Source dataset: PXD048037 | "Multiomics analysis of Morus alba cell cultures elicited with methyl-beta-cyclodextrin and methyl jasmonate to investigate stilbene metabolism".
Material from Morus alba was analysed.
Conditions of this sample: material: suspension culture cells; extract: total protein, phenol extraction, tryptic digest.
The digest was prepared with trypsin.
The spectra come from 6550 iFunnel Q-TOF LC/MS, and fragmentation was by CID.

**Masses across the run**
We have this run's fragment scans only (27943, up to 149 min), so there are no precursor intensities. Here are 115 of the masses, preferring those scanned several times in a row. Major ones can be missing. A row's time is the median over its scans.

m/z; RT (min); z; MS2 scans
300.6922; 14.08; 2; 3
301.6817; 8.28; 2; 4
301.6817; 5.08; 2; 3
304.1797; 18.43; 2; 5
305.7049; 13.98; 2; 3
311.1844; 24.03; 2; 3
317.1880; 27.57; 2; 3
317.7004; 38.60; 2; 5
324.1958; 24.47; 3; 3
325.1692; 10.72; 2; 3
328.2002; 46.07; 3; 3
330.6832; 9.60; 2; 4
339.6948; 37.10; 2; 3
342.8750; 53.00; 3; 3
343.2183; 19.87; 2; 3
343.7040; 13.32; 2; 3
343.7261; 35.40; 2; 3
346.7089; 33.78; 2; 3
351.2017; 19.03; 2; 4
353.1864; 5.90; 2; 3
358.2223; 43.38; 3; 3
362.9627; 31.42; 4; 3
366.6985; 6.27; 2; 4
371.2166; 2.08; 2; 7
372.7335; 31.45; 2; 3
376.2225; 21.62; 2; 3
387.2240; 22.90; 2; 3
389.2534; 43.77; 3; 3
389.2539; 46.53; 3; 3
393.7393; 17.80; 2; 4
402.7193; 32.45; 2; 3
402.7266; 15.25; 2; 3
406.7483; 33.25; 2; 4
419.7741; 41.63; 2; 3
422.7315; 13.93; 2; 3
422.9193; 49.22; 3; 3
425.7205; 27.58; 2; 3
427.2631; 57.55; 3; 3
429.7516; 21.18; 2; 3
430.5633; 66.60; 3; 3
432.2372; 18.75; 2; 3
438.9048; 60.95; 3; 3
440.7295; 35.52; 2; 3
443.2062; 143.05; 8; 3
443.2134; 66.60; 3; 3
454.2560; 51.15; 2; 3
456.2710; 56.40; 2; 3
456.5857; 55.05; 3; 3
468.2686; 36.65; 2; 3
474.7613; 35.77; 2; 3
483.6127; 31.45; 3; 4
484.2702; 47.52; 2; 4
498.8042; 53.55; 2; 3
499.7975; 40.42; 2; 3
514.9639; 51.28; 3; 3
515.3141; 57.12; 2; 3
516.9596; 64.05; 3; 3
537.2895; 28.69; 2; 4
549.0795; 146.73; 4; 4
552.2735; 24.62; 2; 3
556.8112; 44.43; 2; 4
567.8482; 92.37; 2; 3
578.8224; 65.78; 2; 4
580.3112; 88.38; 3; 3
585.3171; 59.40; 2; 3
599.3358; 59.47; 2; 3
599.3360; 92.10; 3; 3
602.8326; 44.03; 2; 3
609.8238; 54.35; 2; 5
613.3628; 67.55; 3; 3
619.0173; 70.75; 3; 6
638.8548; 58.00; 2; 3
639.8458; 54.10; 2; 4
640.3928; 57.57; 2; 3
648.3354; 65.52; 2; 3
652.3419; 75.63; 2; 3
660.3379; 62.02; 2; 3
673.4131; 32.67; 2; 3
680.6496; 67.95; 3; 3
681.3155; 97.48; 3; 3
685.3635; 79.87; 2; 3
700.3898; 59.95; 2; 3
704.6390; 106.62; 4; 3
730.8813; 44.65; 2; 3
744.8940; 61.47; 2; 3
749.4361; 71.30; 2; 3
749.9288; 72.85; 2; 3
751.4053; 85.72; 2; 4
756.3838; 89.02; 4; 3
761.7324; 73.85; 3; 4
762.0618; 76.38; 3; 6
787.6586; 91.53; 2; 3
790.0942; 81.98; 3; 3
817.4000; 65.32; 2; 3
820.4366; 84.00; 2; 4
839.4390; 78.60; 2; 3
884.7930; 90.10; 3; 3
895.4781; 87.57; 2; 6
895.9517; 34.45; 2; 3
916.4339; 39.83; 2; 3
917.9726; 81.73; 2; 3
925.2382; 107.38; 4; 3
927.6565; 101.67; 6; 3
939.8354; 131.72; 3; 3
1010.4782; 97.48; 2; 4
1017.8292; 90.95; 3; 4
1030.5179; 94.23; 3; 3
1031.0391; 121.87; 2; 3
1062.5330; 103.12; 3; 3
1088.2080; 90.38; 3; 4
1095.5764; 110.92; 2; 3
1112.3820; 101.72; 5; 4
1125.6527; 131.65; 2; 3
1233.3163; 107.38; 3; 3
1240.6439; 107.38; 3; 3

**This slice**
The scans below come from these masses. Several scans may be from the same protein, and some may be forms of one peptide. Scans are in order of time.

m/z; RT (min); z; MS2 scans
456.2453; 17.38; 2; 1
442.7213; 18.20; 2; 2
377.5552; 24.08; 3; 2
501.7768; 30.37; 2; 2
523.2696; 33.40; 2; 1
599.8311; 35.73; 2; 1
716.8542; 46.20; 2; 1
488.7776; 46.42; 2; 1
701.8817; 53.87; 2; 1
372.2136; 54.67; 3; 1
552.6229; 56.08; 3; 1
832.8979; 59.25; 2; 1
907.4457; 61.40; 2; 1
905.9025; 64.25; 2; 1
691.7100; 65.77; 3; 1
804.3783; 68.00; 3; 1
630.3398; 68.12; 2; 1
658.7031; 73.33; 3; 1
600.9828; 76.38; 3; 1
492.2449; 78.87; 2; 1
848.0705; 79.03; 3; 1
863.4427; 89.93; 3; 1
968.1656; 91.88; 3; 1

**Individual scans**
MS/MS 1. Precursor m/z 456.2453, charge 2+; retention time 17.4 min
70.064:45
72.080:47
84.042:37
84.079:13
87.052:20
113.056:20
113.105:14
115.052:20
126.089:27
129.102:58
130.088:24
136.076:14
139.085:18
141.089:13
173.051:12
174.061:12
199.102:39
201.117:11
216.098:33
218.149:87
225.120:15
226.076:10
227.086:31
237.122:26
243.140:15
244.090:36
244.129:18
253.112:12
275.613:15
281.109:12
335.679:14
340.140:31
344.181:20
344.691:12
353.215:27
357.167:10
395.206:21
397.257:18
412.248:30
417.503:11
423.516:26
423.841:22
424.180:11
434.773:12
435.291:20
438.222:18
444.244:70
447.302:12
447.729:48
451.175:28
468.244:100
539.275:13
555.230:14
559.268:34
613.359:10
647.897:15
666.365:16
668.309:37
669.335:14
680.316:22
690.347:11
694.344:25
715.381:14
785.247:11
Matches:
1. [Gln->pyro-Glu]-QIKDPEAK - 0.90
From: Calreticulin (L484_004111, W9RAX3, Morus notabilis)
Marked peaks:
y(2) 218.149
y(4) 444.244
y(5) 559.268
y(6)^2 344.181
b(2) 225.120
b(3) 353.215
b(4) 468.244
b(6) 694.344
y(1)-18 129.102
y(1)-17 130.088
y(6)-17^2 335.679
precursor-17^2 447.729
imm(P) 70.064
imm(K-17) 84.079

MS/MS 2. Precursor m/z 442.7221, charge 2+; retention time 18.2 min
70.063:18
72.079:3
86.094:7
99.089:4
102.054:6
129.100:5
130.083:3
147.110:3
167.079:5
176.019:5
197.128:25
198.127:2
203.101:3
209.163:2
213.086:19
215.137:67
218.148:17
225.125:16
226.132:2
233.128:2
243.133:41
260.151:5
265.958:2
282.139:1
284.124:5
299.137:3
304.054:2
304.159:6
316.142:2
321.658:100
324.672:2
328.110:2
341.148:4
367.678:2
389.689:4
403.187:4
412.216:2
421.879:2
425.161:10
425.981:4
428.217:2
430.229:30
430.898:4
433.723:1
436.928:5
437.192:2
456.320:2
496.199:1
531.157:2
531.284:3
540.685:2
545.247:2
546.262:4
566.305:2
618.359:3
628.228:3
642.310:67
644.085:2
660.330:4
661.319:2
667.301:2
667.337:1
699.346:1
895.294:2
Matches:
1. EIPDPDAK - 0.95
From: Calreticulin (L484_004111, W9RAX3, Morus notabilis)
Marked peaks:
y(1) 147.110
y(2) 218.148
y(4) 430.229
y(5) 545.247
y(6) 642.310
y(6)^2 321.658
b(2) 243.133
b(6) 667.301
y(4)-18 412.216
b(2)-18 225.125
a(1) 102.054
a(2) 215.137
precursor-18^2 433.723
internal-PD 213.086
internal-PDA 284.124
internal-DPD 328.110
internal-PDPDA 496.199
imm(P) 70.063
imm(L/I) 86.094

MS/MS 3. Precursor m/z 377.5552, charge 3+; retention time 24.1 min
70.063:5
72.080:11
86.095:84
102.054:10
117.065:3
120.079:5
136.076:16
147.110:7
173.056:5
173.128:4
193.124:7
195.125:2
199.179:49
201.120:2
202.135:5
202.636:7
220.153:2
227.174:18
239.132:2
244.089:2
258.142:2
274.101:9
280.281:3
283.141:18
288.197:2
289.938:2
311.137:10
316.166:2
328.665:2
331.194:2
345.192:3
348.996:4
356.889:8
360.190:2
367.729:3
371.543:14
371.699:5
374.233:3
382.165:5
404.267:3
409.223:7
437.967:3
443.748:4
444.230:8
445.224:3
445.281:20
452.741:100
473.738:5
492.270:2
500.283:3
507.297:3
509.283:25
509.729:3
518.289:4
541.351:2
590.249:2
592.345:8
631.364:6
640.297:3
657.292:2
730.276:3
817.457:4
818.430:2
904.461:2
Matches:
1. LISGELDQKK - 0.90
From: Calreticulin (L484_004111, W9RAX3, Morus notabilis)
Marked peaks:
y(1) 147.110
y(3)^2 202.135
y(4) 518.289
y(5) 631.364
y(7) 817.457
y(7)^2 409.223
y(8) 904.461
y(8)^2 452.741
y(9)^2 509.283
b(2) 227.174
y(4)-18 500.283
y(8)-17^2 444.230
a(2) 199.179
precursor-18^3 371.543
internal-IS-28 173.128
internal-IS 201.120
internal-DQ 244.089
internal-ISG 258.142
internal-SGE 274.101
imm(L/I) 86.095
imm(E) 102.054

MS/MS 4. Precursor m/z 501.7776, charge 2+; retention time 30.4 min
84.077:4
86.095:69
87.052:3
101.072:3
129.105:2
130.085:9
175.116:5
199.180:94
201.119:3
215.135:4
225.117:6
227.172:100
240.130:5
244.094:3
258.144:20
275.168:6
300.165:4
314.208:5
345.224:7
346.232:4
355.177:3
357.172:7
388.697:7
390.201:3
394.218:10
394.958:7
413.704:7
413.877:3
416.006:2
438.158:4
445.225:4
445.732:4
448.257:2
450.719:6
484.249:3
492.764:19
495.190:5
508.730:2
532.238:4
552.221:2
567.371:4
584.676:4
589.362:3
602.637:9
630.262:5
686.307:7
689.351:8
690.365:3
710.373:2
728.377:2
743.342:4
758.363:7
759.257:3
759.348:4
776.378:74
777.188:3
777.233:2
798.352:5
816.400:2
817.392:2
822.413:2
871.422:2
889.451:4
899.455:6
Relative to scan 3, the neutral mass is about 128.10 Da lighter. Shared peaks include scan 3's b(2). Shifted by that mass, divided by the ion's charge: that scan's y(7) to 689.351 (y(6) here), y(8)^2 to 388.697 (y(7)^2 here).
Matches:
1. LISGELDQK - 0.95
From: Calreticulin (L484_004111, W9RAX3, Morus notabilis)
Marked peaks:
y(2) 275.168
y(3) 390.201
y(6) 689.351
y(7) 776.378
y(7)^2 388.697
y(8) 889.451
b(2) 227.172
b(3) 314.208
b(7) 728.377
y(1)-17 130.085
y(2)-17 258.144
y(7)-18 758.363
y(7)-17 759.348
b(7)-18 710.373
a(2) 199.180
precursor-18^2 492.764
internal-DQ 244.094
imm(L/I) 86.095
imm(Q) 101.072

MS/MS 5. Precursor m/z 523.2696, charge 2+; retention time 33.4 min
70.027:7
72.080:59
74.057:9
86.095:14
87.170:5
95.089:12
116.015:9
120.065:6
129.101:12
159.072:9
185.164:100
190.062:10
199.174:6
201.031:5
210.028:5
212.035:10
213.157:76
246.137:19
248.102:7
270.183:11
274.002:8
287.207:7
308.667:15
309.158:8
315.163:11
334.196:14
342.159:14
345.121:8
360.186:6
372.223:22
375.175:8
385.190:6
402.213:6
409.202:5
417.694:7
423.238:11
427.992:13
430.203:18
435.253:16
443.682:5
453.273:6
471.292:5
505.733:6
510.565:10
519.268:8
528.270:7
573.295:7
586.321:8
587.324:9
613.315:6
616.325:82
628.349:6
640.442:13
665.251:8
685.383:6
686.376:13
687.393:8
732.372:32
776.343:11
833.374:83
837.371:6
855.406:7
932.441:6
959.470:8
Matches:
1. LVGC[Carbamidomethyl]PAC[Carbamidomethyl]LR - 0.95
From: Niemann-Pick C1 protein (L484_024852, W9R4N5, Morus notabilis)
Marked peaks:
y(4) 519.268
y(5) 616.325
y(5)^2 308.667
y(6) 776.343
y(7) 833.374
y(8) 932.441
b(2) 213.157
b(3) 270.183
b(4) 430.203
a(2) 185.164
a(4) 402.213
imm(V) 72.080
imm(L/I) 86.095

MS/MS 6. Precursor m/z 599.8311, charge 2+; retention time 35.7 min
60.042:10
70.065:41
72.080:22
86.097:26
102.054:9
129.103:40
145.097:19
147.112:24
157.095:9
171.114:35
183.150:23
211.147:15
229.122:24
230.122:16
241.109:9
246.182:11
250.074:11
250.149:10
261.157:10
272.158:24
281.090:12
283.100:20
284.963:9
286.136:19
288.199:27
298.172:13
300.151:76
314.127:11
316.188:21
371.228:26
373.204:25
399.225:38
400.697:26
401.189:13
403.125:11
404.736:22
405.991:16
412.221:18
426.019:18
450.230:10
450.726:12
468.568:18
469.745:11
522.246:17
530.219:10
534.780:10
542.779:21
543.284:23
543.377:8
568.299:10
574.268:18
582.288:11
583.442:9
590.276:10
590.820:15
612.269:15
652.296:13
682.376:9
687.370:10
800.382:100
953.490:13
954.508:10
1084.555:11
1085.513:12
Matches:
1. LPSNVLNSPEK picked at isotope +1 - 0.70
From: ER membrane protein complex subunit 10 (L484_005580, W9S3W5, Morus notabilis), if the peptide is right
Marked peaks:
y(1) 147.112
y(3) 373.204
y(5) 574.268
y(6) 687.370
y(10) 1084.555
y(10)^2 542.779
b(2) 211.147
b(3) 298.172
b(4) 412.221
y(1)-18 129.103
a(2) 183.150
precursor-17^2 590.820
imm(P) 70.065
imm(V) 72.080
imm(L/I) 86.097
imm(E) 102.054
y(10)^2+i 543.284

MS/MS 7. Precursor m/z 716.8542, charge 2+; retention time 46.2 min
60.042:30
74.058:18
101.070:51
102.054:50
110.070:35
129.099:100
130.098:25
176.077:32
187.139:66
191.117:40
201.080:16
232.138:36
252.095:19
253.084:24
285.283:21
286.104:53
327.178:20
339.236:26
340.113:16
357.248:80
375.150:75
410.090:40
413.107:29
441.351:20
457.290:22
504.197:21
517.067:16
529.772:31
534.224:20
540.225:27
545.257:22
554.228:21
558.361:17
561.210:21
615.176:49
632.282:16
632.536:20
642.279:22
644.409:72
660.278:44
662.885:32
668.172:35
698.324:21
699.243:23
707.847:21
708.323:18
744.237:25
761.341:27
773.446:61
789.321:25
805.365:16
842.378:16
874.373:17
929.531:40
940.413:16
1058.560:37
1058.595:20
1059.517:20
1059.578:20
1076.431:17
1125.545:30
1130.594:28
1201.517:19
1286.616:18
Matches:
1. SSEAEGVESSLPLK - 0.90
From: Uncharacterized protein (L484_018552, W9R2R5, Morus notabilis)
Marked peaks:
y(3) 357.248
y(6) 644.409
y(7) 773.446
y(9) 929.531
y(10) 1058.560
b(4) 375.150
b(5) 504.197
b(6) 561.210
b(7) 660.278
b(8) 789.321
b(13) 1286.616
y(3)-18 339.236
b(3)-18 286.104
b(7)-18 642.279
a(7) 632.282
precursor-18^2 707.847
imm(E) 102.054

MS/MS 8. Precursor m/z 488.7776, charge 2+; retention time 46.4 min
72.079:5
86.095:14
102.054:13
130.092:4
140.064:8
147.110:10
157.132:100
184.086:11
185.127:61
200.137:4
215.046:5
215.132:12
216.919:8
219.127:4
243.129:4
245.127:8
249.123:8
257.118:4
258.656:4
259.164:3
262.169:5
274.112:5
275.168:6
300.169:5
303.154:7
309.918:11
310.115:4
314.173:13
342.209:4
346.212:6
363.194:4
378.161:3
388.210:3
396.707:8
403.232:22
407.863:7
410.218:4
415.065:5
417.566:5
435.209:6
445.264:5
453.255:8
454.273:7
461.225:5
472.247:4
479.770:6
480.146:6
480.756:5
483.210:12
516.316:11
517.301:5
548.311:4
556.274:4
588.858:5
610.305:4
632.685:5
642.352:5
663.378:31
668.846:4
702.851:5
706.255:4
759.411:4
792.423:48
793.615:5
Matches:
1. ALEFIGAGAK - 0.50
2. AIEFIGAGAK - 0.50
From: Niemann-Pick C1 protein (L484_024852, W9R4N5, Morus notabilis)
Marked peaks for the first candidate:
y(1) 147.110
y(3) 275.168
y(4) 346.212
y(5) 403.232
y(6) 516.316
y(6)^2 258.656
y(7) 663.378
y(8) 792.423
y(9)^2 453.255
b(2) 185.127
b(3) 314.173
b(8) 759.411
y(2)-18 200.137
y(8)-17^2 388.210
a(2) 157.132
precursor-18^2 479.770
imm(L/I) 86.095
imm(E) 102.054

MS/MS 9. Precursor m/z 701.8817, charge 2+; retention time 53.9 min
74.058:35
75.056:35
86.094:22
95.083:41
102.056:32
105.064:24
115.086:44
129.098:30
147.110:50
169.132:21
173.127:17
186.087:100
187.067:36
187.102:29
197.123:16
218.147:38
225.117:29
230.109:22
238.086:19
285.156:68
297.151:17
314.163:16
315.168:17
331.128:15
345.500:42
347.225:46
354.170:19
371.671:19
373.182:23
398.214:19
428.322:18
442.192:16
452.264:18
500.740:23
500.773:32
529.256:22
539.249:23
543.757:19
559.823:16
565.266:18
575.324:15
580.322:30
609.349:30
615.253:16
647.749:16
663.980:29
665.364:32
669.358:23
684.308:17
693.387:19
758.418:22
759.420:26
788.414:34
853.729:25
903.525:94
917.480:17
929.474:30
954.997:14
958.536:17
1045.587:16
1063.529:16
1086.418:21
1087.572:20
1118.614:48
Matches:
1. GQVSQPQLAFISK - 0.75
From: Outer envelope pore protein 37 (L484_020346, W9RFB9, Morus notabilis), if the peptide is right
Marked peaks:
y(1) 147.110
y(3) 347.225
y(8) 903.525
y(8)^2 452.264
y(10) 1118.614
y(10)^2 559.823
y(11)^2 609.349
b(2) 186.087
b(3) 285.156
b(4)-18 354.170
precursor-17^2 693.387
imm(L/I) 86.094

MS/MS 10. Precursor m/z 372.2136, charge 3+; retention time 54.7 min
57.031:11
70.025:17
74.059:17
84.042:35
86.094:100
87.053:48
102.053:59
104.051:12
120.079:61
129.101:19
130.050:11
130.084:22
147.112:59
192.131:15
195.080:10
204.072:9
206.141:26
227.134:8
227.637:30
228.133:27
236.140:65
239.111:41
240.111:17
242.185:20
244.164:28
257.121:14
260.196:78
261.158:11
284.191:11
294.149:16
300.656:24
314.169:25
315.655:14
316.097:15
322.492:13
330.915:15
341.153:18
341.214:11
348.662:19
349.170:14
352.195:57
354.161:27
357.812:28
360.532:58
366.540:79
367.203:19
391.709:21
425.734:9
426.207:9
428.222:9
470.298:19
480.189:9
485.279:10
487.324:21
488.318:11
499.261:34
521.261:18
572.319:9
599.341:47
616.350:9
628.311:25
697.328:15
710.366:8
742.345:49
Matches:
1. THLFENILK - 0.99
From: protein-serine/threonine phosphatase (L484_009608, W9SHZ4, Morus notabilis)
Marked peaks:
y(1) 147.112
y(1)^2 74.059
y(2) 260.196
y(4) 487.324
y(4)^2 244.164
b(2) 239.111
b(3) 352.195
b(4) 499.261
b(5) 628.311
b(6) 742.345
b(7)^2 428.222
y(1)-18 129.101
y(1)-17 130.084
y(2)-18 242.185
y(4)-17 470.298
y(5)-17 599.341
precursor-17^3 366.540
internal-NI 228.133
internal-LF 261.158
internal-NIL 341.214
imm(L/I) 86.094
imm(N) 87.053
imm(E) 102.053
imm(F) 120.079

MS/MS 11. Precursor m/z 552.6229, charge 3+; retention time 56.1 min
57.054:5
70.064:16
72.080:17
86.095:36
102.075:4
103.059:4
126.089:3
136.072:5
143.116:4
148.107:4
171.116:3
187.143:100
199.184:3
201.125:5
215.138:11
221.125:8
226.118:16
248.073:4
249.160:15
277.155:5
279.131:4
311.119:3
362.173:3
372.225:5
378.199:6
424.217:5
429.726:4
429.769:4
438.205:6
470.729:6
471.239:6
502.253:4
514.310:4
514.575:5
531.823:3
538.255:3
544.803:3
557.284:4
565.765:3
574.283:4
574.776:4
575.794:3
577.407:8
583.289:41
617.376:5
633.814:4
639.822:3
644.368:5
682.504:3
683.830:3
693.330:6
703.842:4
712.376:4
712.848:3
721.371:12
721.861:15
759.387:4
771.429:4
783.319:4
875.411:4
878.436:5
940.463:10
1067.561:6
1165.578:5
Matches:
1. TIYIPQPTWGNHTK - 0.90
From: Aspartate aminotransferase (L484_007268, W9S171, Morus notabilis)
Marked peaks:
y(8) 940.463
y(8)^2 470.729
y(10) 1165.578
y(10)^2 583.289
y(11)^2 639.822
y(12)^2 721.371
b(2) 215.138
b(3) 378.199
y(10)-18^2 574.283
y(10)-17^2 574.776
y(12)-17^2 712.848
a(2) 187.143
internal-PQ 226.118
internal-IY-28 249.160
internal-IY 277.155
internal-PQPT 424.217
imm(P) 70.064
imm(L/I) 86.095

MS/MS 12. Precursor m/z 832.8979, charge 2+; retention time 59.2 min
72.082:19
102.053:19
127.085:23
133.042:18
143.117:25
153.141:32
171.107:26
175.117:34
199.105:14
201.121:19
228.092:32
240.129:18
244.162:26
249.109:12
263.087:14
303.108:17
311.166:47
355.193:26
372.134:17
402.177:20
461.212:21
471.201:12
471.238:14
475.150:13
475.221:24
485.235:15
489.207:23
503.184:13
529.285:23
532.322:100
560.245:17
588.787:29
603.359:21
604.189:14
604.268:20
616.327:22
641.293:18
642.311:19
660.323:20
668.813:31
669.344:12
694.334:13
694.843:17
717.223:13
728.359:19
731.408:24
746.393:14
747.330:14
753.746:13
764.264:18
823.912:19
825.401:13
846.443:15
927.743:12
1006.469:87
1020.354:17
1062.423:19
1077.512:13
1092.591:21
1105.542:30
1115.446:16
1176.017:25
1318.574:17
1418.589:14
Matches:
1. GISAC[Carbamidomethyl]AVC[Carbamidomethyl]DGAAPIFR - 0.99
From: Thioredoxin reductase 2 (L484_007054, W9RKP0, Morus notabilis)
Marked peaks:
y(1) 175.117
y(4) 532.322
y(5) 603.359
y(7) 731.408
y(8) 846.443
y(9) 1006.469
y(10) 1105.542
y(11)^2 588.787
y(12)^2 668.813
b(5) 489.207
b(6) 560.245
b(11) 1062.423
y(12)-18 1318.574
b(3)-18 240.129
b(4)-18 311.166
b(5)-18 471.201
b(7)-18 641.293
b(12)-18 1115.446
a(2) 143.117
a(5) 461.212
internal-AC[Carbamidomethyl]A 303.108
internal-AC[Carbamidomethyl]AV 402.177
imm(V) 72.082
imm(C(cam)) 133.042

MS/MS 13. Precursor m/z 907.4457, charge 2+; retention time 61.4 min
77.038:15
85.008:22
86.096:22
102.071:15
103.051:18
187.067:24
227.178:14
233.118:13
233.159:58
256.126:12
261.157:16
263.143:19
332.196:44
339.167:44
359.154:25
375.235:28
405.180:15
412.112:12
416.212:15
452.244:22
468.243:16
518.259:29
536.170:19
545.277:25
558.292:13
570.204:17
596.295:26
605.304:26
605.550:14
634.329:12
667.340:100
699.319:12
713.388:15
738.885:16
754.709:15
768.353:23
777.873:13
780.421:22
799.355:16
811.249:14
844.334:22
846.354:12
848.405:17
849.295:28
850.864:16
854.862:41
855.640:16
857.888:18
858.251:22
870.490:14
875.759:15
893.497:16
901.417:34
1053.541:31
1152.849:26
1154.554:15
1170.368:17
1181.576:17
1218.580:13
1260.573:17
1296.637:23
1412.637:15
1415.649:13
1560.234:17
Matches:
1. LFAADGGEC[Carbamidomethyl]LIAQSYAK - 0.99
From: Aspartate aminotransferase (L484_007268, W9S171, Morus notabilis)
Marked peaks:
y(4) 468.243
y(5) 596.295
y(6) 667.340
y(7) 780.421
y(8) 893.497
y(9) 1053.541
y(12) 1296.637
b(2) 261.157
b(3) 332.196
b(5) 518.259
b(12) 1218.580
y(15)-18^2 768.353
b(14)-18 1415.649
imm(L/I) 86.096

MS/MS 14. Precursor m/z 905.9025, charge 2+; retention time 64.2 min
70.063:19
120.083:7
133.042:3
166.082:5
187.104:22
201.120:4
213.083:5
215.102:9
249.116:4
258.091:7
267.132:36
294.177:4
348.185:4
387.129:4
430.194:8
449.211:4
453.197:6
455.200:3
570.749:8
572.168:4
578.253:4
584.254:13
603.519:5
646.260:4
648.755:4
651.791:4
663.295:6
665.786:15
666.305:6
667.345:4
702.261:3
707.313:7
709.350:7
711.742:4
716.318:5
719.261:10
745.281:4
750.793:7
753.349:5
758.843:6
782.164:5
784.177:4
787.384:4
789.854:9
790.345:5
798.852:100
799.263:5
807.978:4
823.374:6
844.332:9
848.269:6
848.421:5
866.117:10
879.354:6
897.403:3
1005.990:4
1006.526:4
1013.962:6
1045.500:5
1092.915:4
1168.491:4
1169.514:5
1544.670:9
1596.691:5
Matches:
1. DVPC[Carbamidomethyl]ETDQLSHVYTF - 0.55
From: Calreticulin (L484_004111, W9RAX3, Morus notabilis), if the peptide is right
Marked peaks:
y(2) 267.132
y(3) 430.194
y(6) 753.349
y(13) 1596.691
y(13)^2 798.852
b(2) 215.102
b(13) 1544.670
b(14)^2 823.374
y(7)-18 848.421
y(13)-18^2 789.854
y(13)-17^2 790.345
precursor-17^2 897.403
internal-PC[Carbamidomethyl] 258.091
internal-PC[Carbamidomethyl]E 387.129
imm(P) 70.063
imm(F) 120.083
imm(C(cam)) 133.042

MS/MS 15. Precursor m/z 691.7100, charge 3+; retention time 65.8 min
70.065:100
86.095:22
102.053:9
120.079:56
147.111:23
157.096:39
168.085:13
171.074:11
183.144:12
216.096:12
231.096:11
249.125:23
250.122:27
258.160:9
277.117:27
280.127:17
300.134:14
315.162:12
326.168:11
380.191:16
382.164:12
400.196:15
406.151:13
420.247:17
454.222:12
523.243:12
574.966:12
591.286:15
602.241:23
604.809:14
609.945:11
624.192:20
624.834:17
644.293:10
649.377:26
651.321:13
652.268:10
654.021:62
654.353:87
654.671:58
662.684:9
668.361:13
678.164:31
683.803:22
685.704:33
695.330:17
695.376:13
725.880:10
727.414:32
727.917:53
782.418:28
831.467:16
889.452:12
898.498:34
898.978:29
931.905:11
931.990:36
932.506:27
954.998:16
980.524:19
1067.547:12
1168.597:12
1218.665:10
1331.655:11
Matches:
1. LPSNVLNSPEKDFVISSVK - 0.90
From: ER membrane protein complex subunit 10 (L484_005580, W9S3W5, Morus notabilis)
Marked peaks:
y(1) 147.111
y(4) 420.247
y(11)^2 624.834
y(12)^2 668.361
y(15)^2 831.467
y(17)^2 931.990
y(18)^2 980.524
y(18)^3 654.021
y(5)-18^2 258.160
b(18)-18^2 954.998
precursor-18^3 685.704
imm(P) 70.065
imm(L/I) 86.095
imm(F) 120.079
y(18)^3+i 654.353

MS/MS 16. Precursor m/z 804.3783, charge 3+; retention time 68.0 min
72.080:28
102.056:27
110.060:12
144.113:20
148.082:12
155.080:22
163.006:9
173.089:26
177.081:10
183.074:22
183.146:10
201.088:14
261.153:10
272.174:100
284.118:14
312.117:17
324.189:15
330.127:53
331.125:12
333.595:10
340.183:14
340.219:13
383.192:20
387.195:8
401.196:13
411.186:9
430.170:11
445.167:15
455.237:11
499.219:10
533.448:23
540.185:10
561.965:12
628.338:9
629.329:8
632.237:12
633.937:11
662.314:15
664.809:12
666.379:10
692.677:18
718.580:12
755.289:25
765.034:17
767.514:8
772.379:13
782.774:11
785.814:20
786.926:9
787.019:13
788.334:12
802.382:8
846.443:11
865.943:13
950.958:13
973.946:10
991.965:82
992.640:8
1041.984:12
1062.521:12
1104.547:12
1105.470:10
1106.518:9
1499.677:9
Matches:
1. EAEVPIEWEEHYVGDQIDPR - 0.90
From: Isocitrate dehydrogenase [NAD] catalytic subunit 5 (L484_024368, W9SLH0, Morus notabilis)
Marked peaks:
y(2) 272.174
y(3) 387.195
y(5) 628.338
y(9) 1062.521
y(11)^2 664.809
y(16)^2 991.965
b(2) 201.088
b(3) 330.127
b(2)-18 183.074
b(3)-18 312.117
b(4)-18 411.186
a(1) 102.056
internal-PIE 340.183
internal-EHY 430.170
internal-EWE 445.167
imm(V) 72.080

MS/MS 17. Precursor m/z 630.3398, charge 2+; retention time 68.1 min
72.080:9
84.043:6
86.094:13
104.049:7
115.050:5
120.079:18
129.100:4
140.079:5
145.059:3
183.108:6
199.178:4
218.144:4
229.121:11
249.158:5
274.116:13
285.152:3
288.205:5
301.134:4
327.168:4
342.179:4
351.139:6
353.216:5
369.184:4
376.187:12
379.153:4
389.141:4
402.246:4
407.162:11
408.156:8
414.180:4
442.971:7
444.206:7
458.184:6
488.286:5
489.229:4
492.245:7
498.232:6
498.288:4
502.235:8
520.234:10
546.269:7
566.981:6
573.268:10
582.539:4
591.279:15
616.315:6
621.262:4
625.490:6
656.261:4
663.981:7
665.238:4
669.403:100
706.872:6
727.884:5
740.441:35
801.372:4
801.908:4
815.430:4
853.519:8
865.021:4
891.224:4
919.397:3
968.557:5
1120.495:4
Matches:
1. GSFDLAPGLNLR - 0.99
From: Outer envelope pore protein 37 (L484_020346, W9RFB9, Morus notabilis)
Marked peaks:
y(2) 288.205
y(3) 402.246
y(6) 669.403
y(7) 740.441
y(8) 853.519
y(9) 968.557
b(2) 145.059
b(4) 407.162
b(5) 520.234
b(6) 591.279
b(3)-18 274.116
b(4)-18 389.141
b(5)-18 502.235
b(6)-18 573.268
a(5) 492.245
internal-FDL 376.187
imm(L/I) 86.094
imm(F) 120.079

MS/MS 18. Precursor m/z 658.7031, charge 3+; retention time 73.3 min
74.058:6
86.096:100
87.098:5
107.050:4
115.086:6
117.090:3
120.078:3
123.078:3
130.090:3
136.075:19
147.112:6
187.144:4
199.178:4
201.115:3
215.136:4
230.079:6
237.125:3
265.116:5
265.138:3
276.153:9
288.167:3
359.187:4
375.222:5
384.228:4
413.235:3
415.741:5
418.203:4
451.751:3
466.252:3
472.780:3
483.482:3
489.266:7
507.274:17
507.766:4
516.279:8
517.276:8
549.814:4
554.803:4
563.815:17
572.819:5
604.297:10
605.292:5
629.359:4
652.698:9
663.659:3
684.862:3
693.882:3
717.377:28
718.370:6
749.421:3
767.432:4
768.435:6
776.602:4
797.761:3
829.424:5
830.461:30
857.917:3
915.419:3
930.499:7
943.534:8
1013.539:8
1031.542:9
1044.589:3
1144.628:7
Matches:
1. ILRPDATYTILIDNVEK - 0.99
From: Calreticulin (L484_004111, W9RAX3, Morus notabilis)
Marked peaks:
y(1) 147.112
y(1)^2 74.058
y(2) 276.153
y(3) 375.222
y(4) 489.266
y(5) 604.297
y(6) 717.377
y(6)^2 359.187
y(7) 830.461
y(7)^2 415.741
y(8) 943.534
y(9) 1044.589
b(7) 767.432
b(7)^2 384.228
b(8) 930.499
b(9) 1031.542
b(9)^2 516.279
b(10) 1144.628
b(10)^2 572.819
b(11)^2 629.359
b(7)-18 749.421
b(9)-18 1013.539
b(9)-18^2 507.274
b(9)-17^2 507.766
b(10)-18^2 563.815
a(2) 199.178
precursor-18^3 652.698
internal-TI-28 187.144
internal-TI 215.136
internal-TY 265.116
imm(L/I) 86.096
imm(Y) 136.075
imm(L/I)+i 87.098

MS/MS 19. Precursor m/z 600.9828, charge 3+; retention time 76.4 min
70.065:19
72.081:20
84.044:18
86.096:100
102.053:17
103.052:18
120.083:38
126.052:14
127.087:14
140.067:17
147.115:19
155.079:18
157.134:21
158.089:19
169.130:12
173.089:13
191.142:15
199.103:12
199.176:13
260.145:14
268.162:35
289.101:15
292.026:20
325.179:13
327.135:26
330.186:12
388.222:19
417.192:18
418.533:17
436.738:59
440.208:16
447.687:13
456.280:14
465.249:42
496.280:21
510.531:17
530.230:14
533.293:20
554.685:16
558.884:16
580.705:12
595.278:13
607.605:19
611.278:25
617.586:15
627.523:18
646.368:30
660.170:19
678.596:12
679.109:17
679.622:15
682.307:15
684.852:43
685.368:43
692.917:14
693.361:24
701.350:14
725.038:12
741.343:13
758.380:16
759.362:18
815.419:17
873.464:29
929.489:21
Matches:
1. ATLFPGDGIGPEIAESVK - 0.99
From: Isocitrate dehydrogenase [NAD] catalytic subunit 5 (L484_024368, W9SLH0, Morus notabilis)
Marked peaks:
y(1) 147.115
y(5) 533.293
y(6) 646.368
y(8)^2 436.738
y(9)^2 465.249
y(14)^2 684.852
y(15)^2 758.380
b(2) 173.089
b(8) 759.362
b(10) 929.489
b(2)-18 155.079
b(3)-18 268.162
b(8)-18 741.343
imm(P) 70.065
imm(V) 72.081
imm(E-18) 84.044
imm(L/I) 86.096
imm(F) 120.083

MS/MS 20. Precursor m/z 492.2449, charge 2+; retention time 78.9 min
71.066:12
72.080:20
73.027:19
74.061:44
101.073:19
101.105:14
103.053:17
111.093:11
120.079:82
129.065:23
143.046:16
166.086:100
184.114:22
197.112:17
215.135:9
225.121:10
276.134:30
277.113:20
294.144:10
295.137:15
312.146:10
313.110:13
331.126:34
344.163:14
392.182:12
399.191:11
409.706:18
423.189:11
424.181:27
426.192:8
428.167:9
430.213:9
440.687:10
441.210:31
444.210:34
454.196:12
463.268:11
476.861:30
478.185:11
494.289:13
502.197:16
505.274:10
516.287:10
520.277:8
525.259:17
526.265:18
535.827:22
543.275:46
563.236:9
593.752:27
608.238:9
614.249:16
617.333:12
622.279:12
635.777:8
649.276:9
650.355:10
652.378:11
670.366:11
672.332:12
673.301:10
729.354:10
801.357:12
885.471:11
Matches:
1. DNTLVFQF - 0.99
From: Calreticulin (L484_004111, W9RAX3, Morus notabilis)
Marked peaks:
y(1) 166.086
y(2) 294.144
y(3) 441.210
b(3) 331.126
b(4) 444.210
b(5) 543.275
y(2)-18 276.134
y(2)-17 277.113
y(3)-17 424.181
b(3)-18 313.110
b(4)-18 426.192
b(5)-18 525.259
b(6)-18 672.332
imm(V) 72.080
imm(F) 120.079

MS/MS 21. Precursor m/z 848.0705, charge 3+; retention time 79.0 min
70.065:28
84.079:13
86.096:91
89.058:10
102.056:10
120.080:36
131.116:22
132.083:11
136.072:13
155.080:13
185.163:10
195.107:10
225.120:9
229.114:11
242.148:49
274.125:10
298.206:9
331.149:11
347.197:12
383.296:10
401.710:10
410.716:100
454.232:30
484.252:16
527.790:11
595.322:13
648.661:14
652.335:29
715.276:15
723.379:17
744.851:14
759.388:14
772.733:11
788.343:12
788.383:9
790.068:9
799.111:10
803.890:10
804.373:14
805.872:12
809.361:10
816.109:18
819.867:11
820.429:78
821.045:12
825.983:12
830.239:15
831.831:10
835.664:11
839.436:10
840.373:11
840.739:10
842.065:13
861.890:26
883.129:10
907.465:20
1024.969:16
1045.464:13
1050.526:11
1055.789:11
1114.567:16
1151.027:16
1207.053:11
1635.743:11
Matches:
1. IQFQLEHAFGDSDFSPAGTFTAR - 0.90
From: ER membrane protein complex subunit 10 (L484_005580, W9S3W5, Morus notabilis)
Marked peaks:
y(5) 595.322
y(6) 652.335
y(7) 723.379
y(8) 820.429
y(8)^2 410.716
y(9) 907.465
y(9)^2 454.232
y(15)^2 788.343
y(21)^2 1151.027
b(2) 242.148
b(8)^2 484.252
b(9) 1114.567
b(13)^2 744.851
b(14) 1635.743
b(15)^2 861.890
b(19)^2 1024.969
y(8)-18^2 401.710
b(2)-17 225.120
b(14)-18^2 809.361
precursor-18^3 842.065
imm(P) 70.065
imm(L/I) 86.096
imm(E) 102.056
imm(F) 120.080

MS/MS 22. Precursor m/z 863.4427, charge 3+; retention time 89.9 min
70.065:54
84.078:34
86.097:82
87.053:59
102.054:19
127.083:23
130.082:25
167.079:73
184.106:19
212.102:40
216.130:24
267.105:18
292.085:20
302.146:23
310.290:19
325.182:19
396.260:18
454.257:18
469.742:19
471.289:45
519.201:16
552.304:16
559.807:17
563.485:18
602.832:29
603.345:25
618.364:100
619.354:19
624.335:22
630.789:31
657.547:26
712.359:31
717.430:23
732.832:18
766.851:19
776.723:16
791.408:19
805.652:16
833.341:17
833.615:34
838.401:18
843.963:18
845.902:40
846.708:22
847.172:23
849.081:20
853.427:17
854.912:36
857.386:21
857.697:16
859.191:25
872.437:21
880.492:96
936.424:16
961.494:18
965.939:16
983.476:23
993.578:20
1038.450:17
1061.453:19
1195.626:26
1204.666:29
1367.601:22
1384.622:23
Matches:
1. [Carbamyl]-APLIDNPDFKDDPNLYVFPNLK - 0.25
From: Calreticulin (L484_004111, W9RAX3, Morus notabilis), if the peptide is right
Marked peaks:
y(4) 471.289
y(5) 618.364
y(6) 717.430
y(7) 880.492
y(8) 993.578
y(10) 1204.666
y(10)^2 602.832
y(16)^2 961.494
b(2) 212.102
b(3) 325.182
b(12) 1384.622
b(15)^2 854.912
y(4)-17 454.257
b(12)-17 1367.601
b(13)-17^2 732.832
b(15)-18^2 845.902
a(2) 184.106
imm(P) 70.065
imm(L/I) 86.097

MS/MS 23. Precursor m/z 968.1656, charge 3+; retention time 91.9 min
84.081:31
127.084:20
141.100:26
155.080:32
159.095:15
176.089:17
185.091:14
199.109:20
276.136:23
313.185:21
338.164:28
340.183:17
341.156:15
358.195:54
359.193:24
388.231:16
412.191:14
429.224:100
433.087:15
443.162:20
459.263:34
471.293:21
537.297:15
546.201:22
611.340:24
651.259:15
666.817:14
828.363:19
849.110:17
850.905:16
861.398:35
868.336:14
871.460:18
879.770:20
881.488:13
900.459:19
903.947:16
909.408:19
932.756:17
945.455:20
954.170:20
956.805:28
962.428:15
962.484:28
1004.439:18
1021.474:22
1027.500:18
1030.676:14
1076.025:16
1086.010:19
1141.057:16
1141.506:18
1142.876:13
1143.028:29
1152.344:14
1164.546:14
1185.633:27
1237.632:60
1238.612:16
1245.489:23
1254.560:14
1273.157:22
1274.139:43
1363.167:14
Matches:
1. WK[Carbamyl]APLIDNPDFKDDPNLYVFPNLK - 0.30
2. [Carbamyl]-WKAPLIDNPDFKDDPNLYVFPNLK - 0.10
From: Calreticulin (L484_004111, W9RAX3, Morus notabilis), if the peptide is right
Marked peaks for the first candidate:
y(4) 471.293
y(18)^2 1076.025
y(21)^2 1237.632
y(22)^2 1273.157
y(22)^3 849.110
b(3) 429.224
y(15)-18^2 903.947
b(2)-17 341.156
a(1) 159.095
precursor-17^3 962.484
imm(K-17) 84.081

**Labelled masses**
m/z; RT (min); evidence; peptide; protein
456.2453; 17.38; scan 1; [Gln->pyro-Glu]-QIKDPEAK; Calreticulin (W9RAX3)
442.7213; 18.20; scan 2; EIPDPDAK; Calreticulin (W9RAX3)
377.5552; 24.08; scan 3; LISGELDQKK; Calreticulin (W9RAX3)
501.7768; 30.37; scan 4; LISGELDQK; Calreticulin (W9RAX3)
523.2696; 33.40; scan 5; LVGC[Carbamidomethyl]PAC[Carbamidomethyl]LR; Niemann-Pick C1 protein (W9R4N5)
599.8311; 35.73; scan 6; LPSNVLNSPEK picked at isotope +1 (uncertain); ER membrane protein complex subunit 10 (W9S3W5), if the peptide is right
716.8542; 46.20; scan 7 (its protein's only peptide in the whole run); SSEAEGVESSLPLK; Uncharacterized protein (W9R2R5) (rests on one peptide)
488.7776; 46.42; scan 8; ALEFIGAGAK (I or L uncertain); Niemann-Pick C1 protein (W9R4N5)
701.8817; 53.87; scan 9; GQVSQPQLAFISK (uncertain); Outer envelope pore protein 37 (W9RFB9), if the peptide is right
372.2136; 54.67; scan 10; THLFENILK; protein-serine/threonine phosphatase (W9SHZ4)
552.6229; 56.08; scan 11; TIYIPQPTWGNHTK; Aspartate aminotransferase (W9S171)
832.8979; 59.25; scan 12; GISAC[Carbamidomethyl]AVC[Carbamidomethyl]DGAAPIFR; Thioredoxin reductase 2 (W9RKP0)
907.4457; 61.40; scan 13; LFAADGGEC[Carbamidomethyl]LIAQSYAK; Aspartate aminotransferase (W9S171)
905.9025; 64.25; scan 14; DVPC[Carbamidomethyl]ETDQLSHVYTF (uncertain); Calreticulin (W9RAX3), if the peptide is right
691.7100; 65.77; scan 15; LPSNVLNSPEKDFVISSVK; ER membrane protein complex subunit 10 (W9S3W5)
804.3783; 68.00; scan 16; EAEVPIEWEEHYVGDQIDPR; Isocitrate dehydrogenase [NAD] catalytic subunit 5 (W9SLH0)
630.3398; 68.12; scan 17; GSFDLAPGLNLR; Outer envelope pore protein 37 (W9RFB9)
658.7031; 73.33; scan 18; ILRPDATYTILIDNVEK; Calreticulin (W9RAX3)
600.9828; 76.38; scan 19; ATLFPGDGIGPEIAESVK; Isocitrate dehydrogenase [NAD] catalytic subunit 5 (W9SLH0)
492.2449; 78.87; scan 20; DNTLVFQF; Calreticulin (W9RAX3)
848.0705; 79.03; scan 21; IQFQLEHAFGDSDFSPAGTFTAR; ER membrane protein complex subunit 10 (W9S3W5)
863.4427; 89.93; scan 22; [Carbamyl]-APLIDNPDFKDDPNLYVFPNLK (only a guess); Calreticulin (W9RAX3), if the peptide is right
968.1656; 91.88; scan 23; WK[Carbamyl]APLIDNPDFKDDPNLYVFPNLK (only a guess); Calreticulin (W9RAX3), if the peptide is right

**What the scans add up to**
- Scans 1, 2, 3, 4, 18 and 20: 6 peptides of Calreticulin (L484_004111, W9RAX3, Morus notabilis). These scans cover residues 94-101, 118-127, 181-197, 213-220 and 248-255 of its 438 residues. Scans 14, 22 and 23 may belong here too.
- Scans 5 and 8: 2 peptides of Niemann-Pick C1 protein (L484_024852, W9R4N5, Morus notabilis). These scans cover residues 65-73 and 137-146 of its 1455 residues.
- Scans 11 and 13: 2 peptides of Aspartate aminotransferase (L484_007268, W9S171, Morus notabilis). These scans cover residues 184-197 and 293-309 of its 463 residues.
- Scans 15 and 21: 2 peptides of ER membrane protein complex subunit 10 (L484_005580, W9S3W5, Morus notabilis). These scans cover residues 74-96 and 139-157 of its 299 residues. Scan 6 may belong here too.
- Scans 16 and 19: 2 peptides of Isocitrate dehydrogenase [NAD] catalytic subunit 5 (L484_024368, W9SLH0, Morus notabilis). These scans cover residues 50-67 and 72-91 of its 378 residues.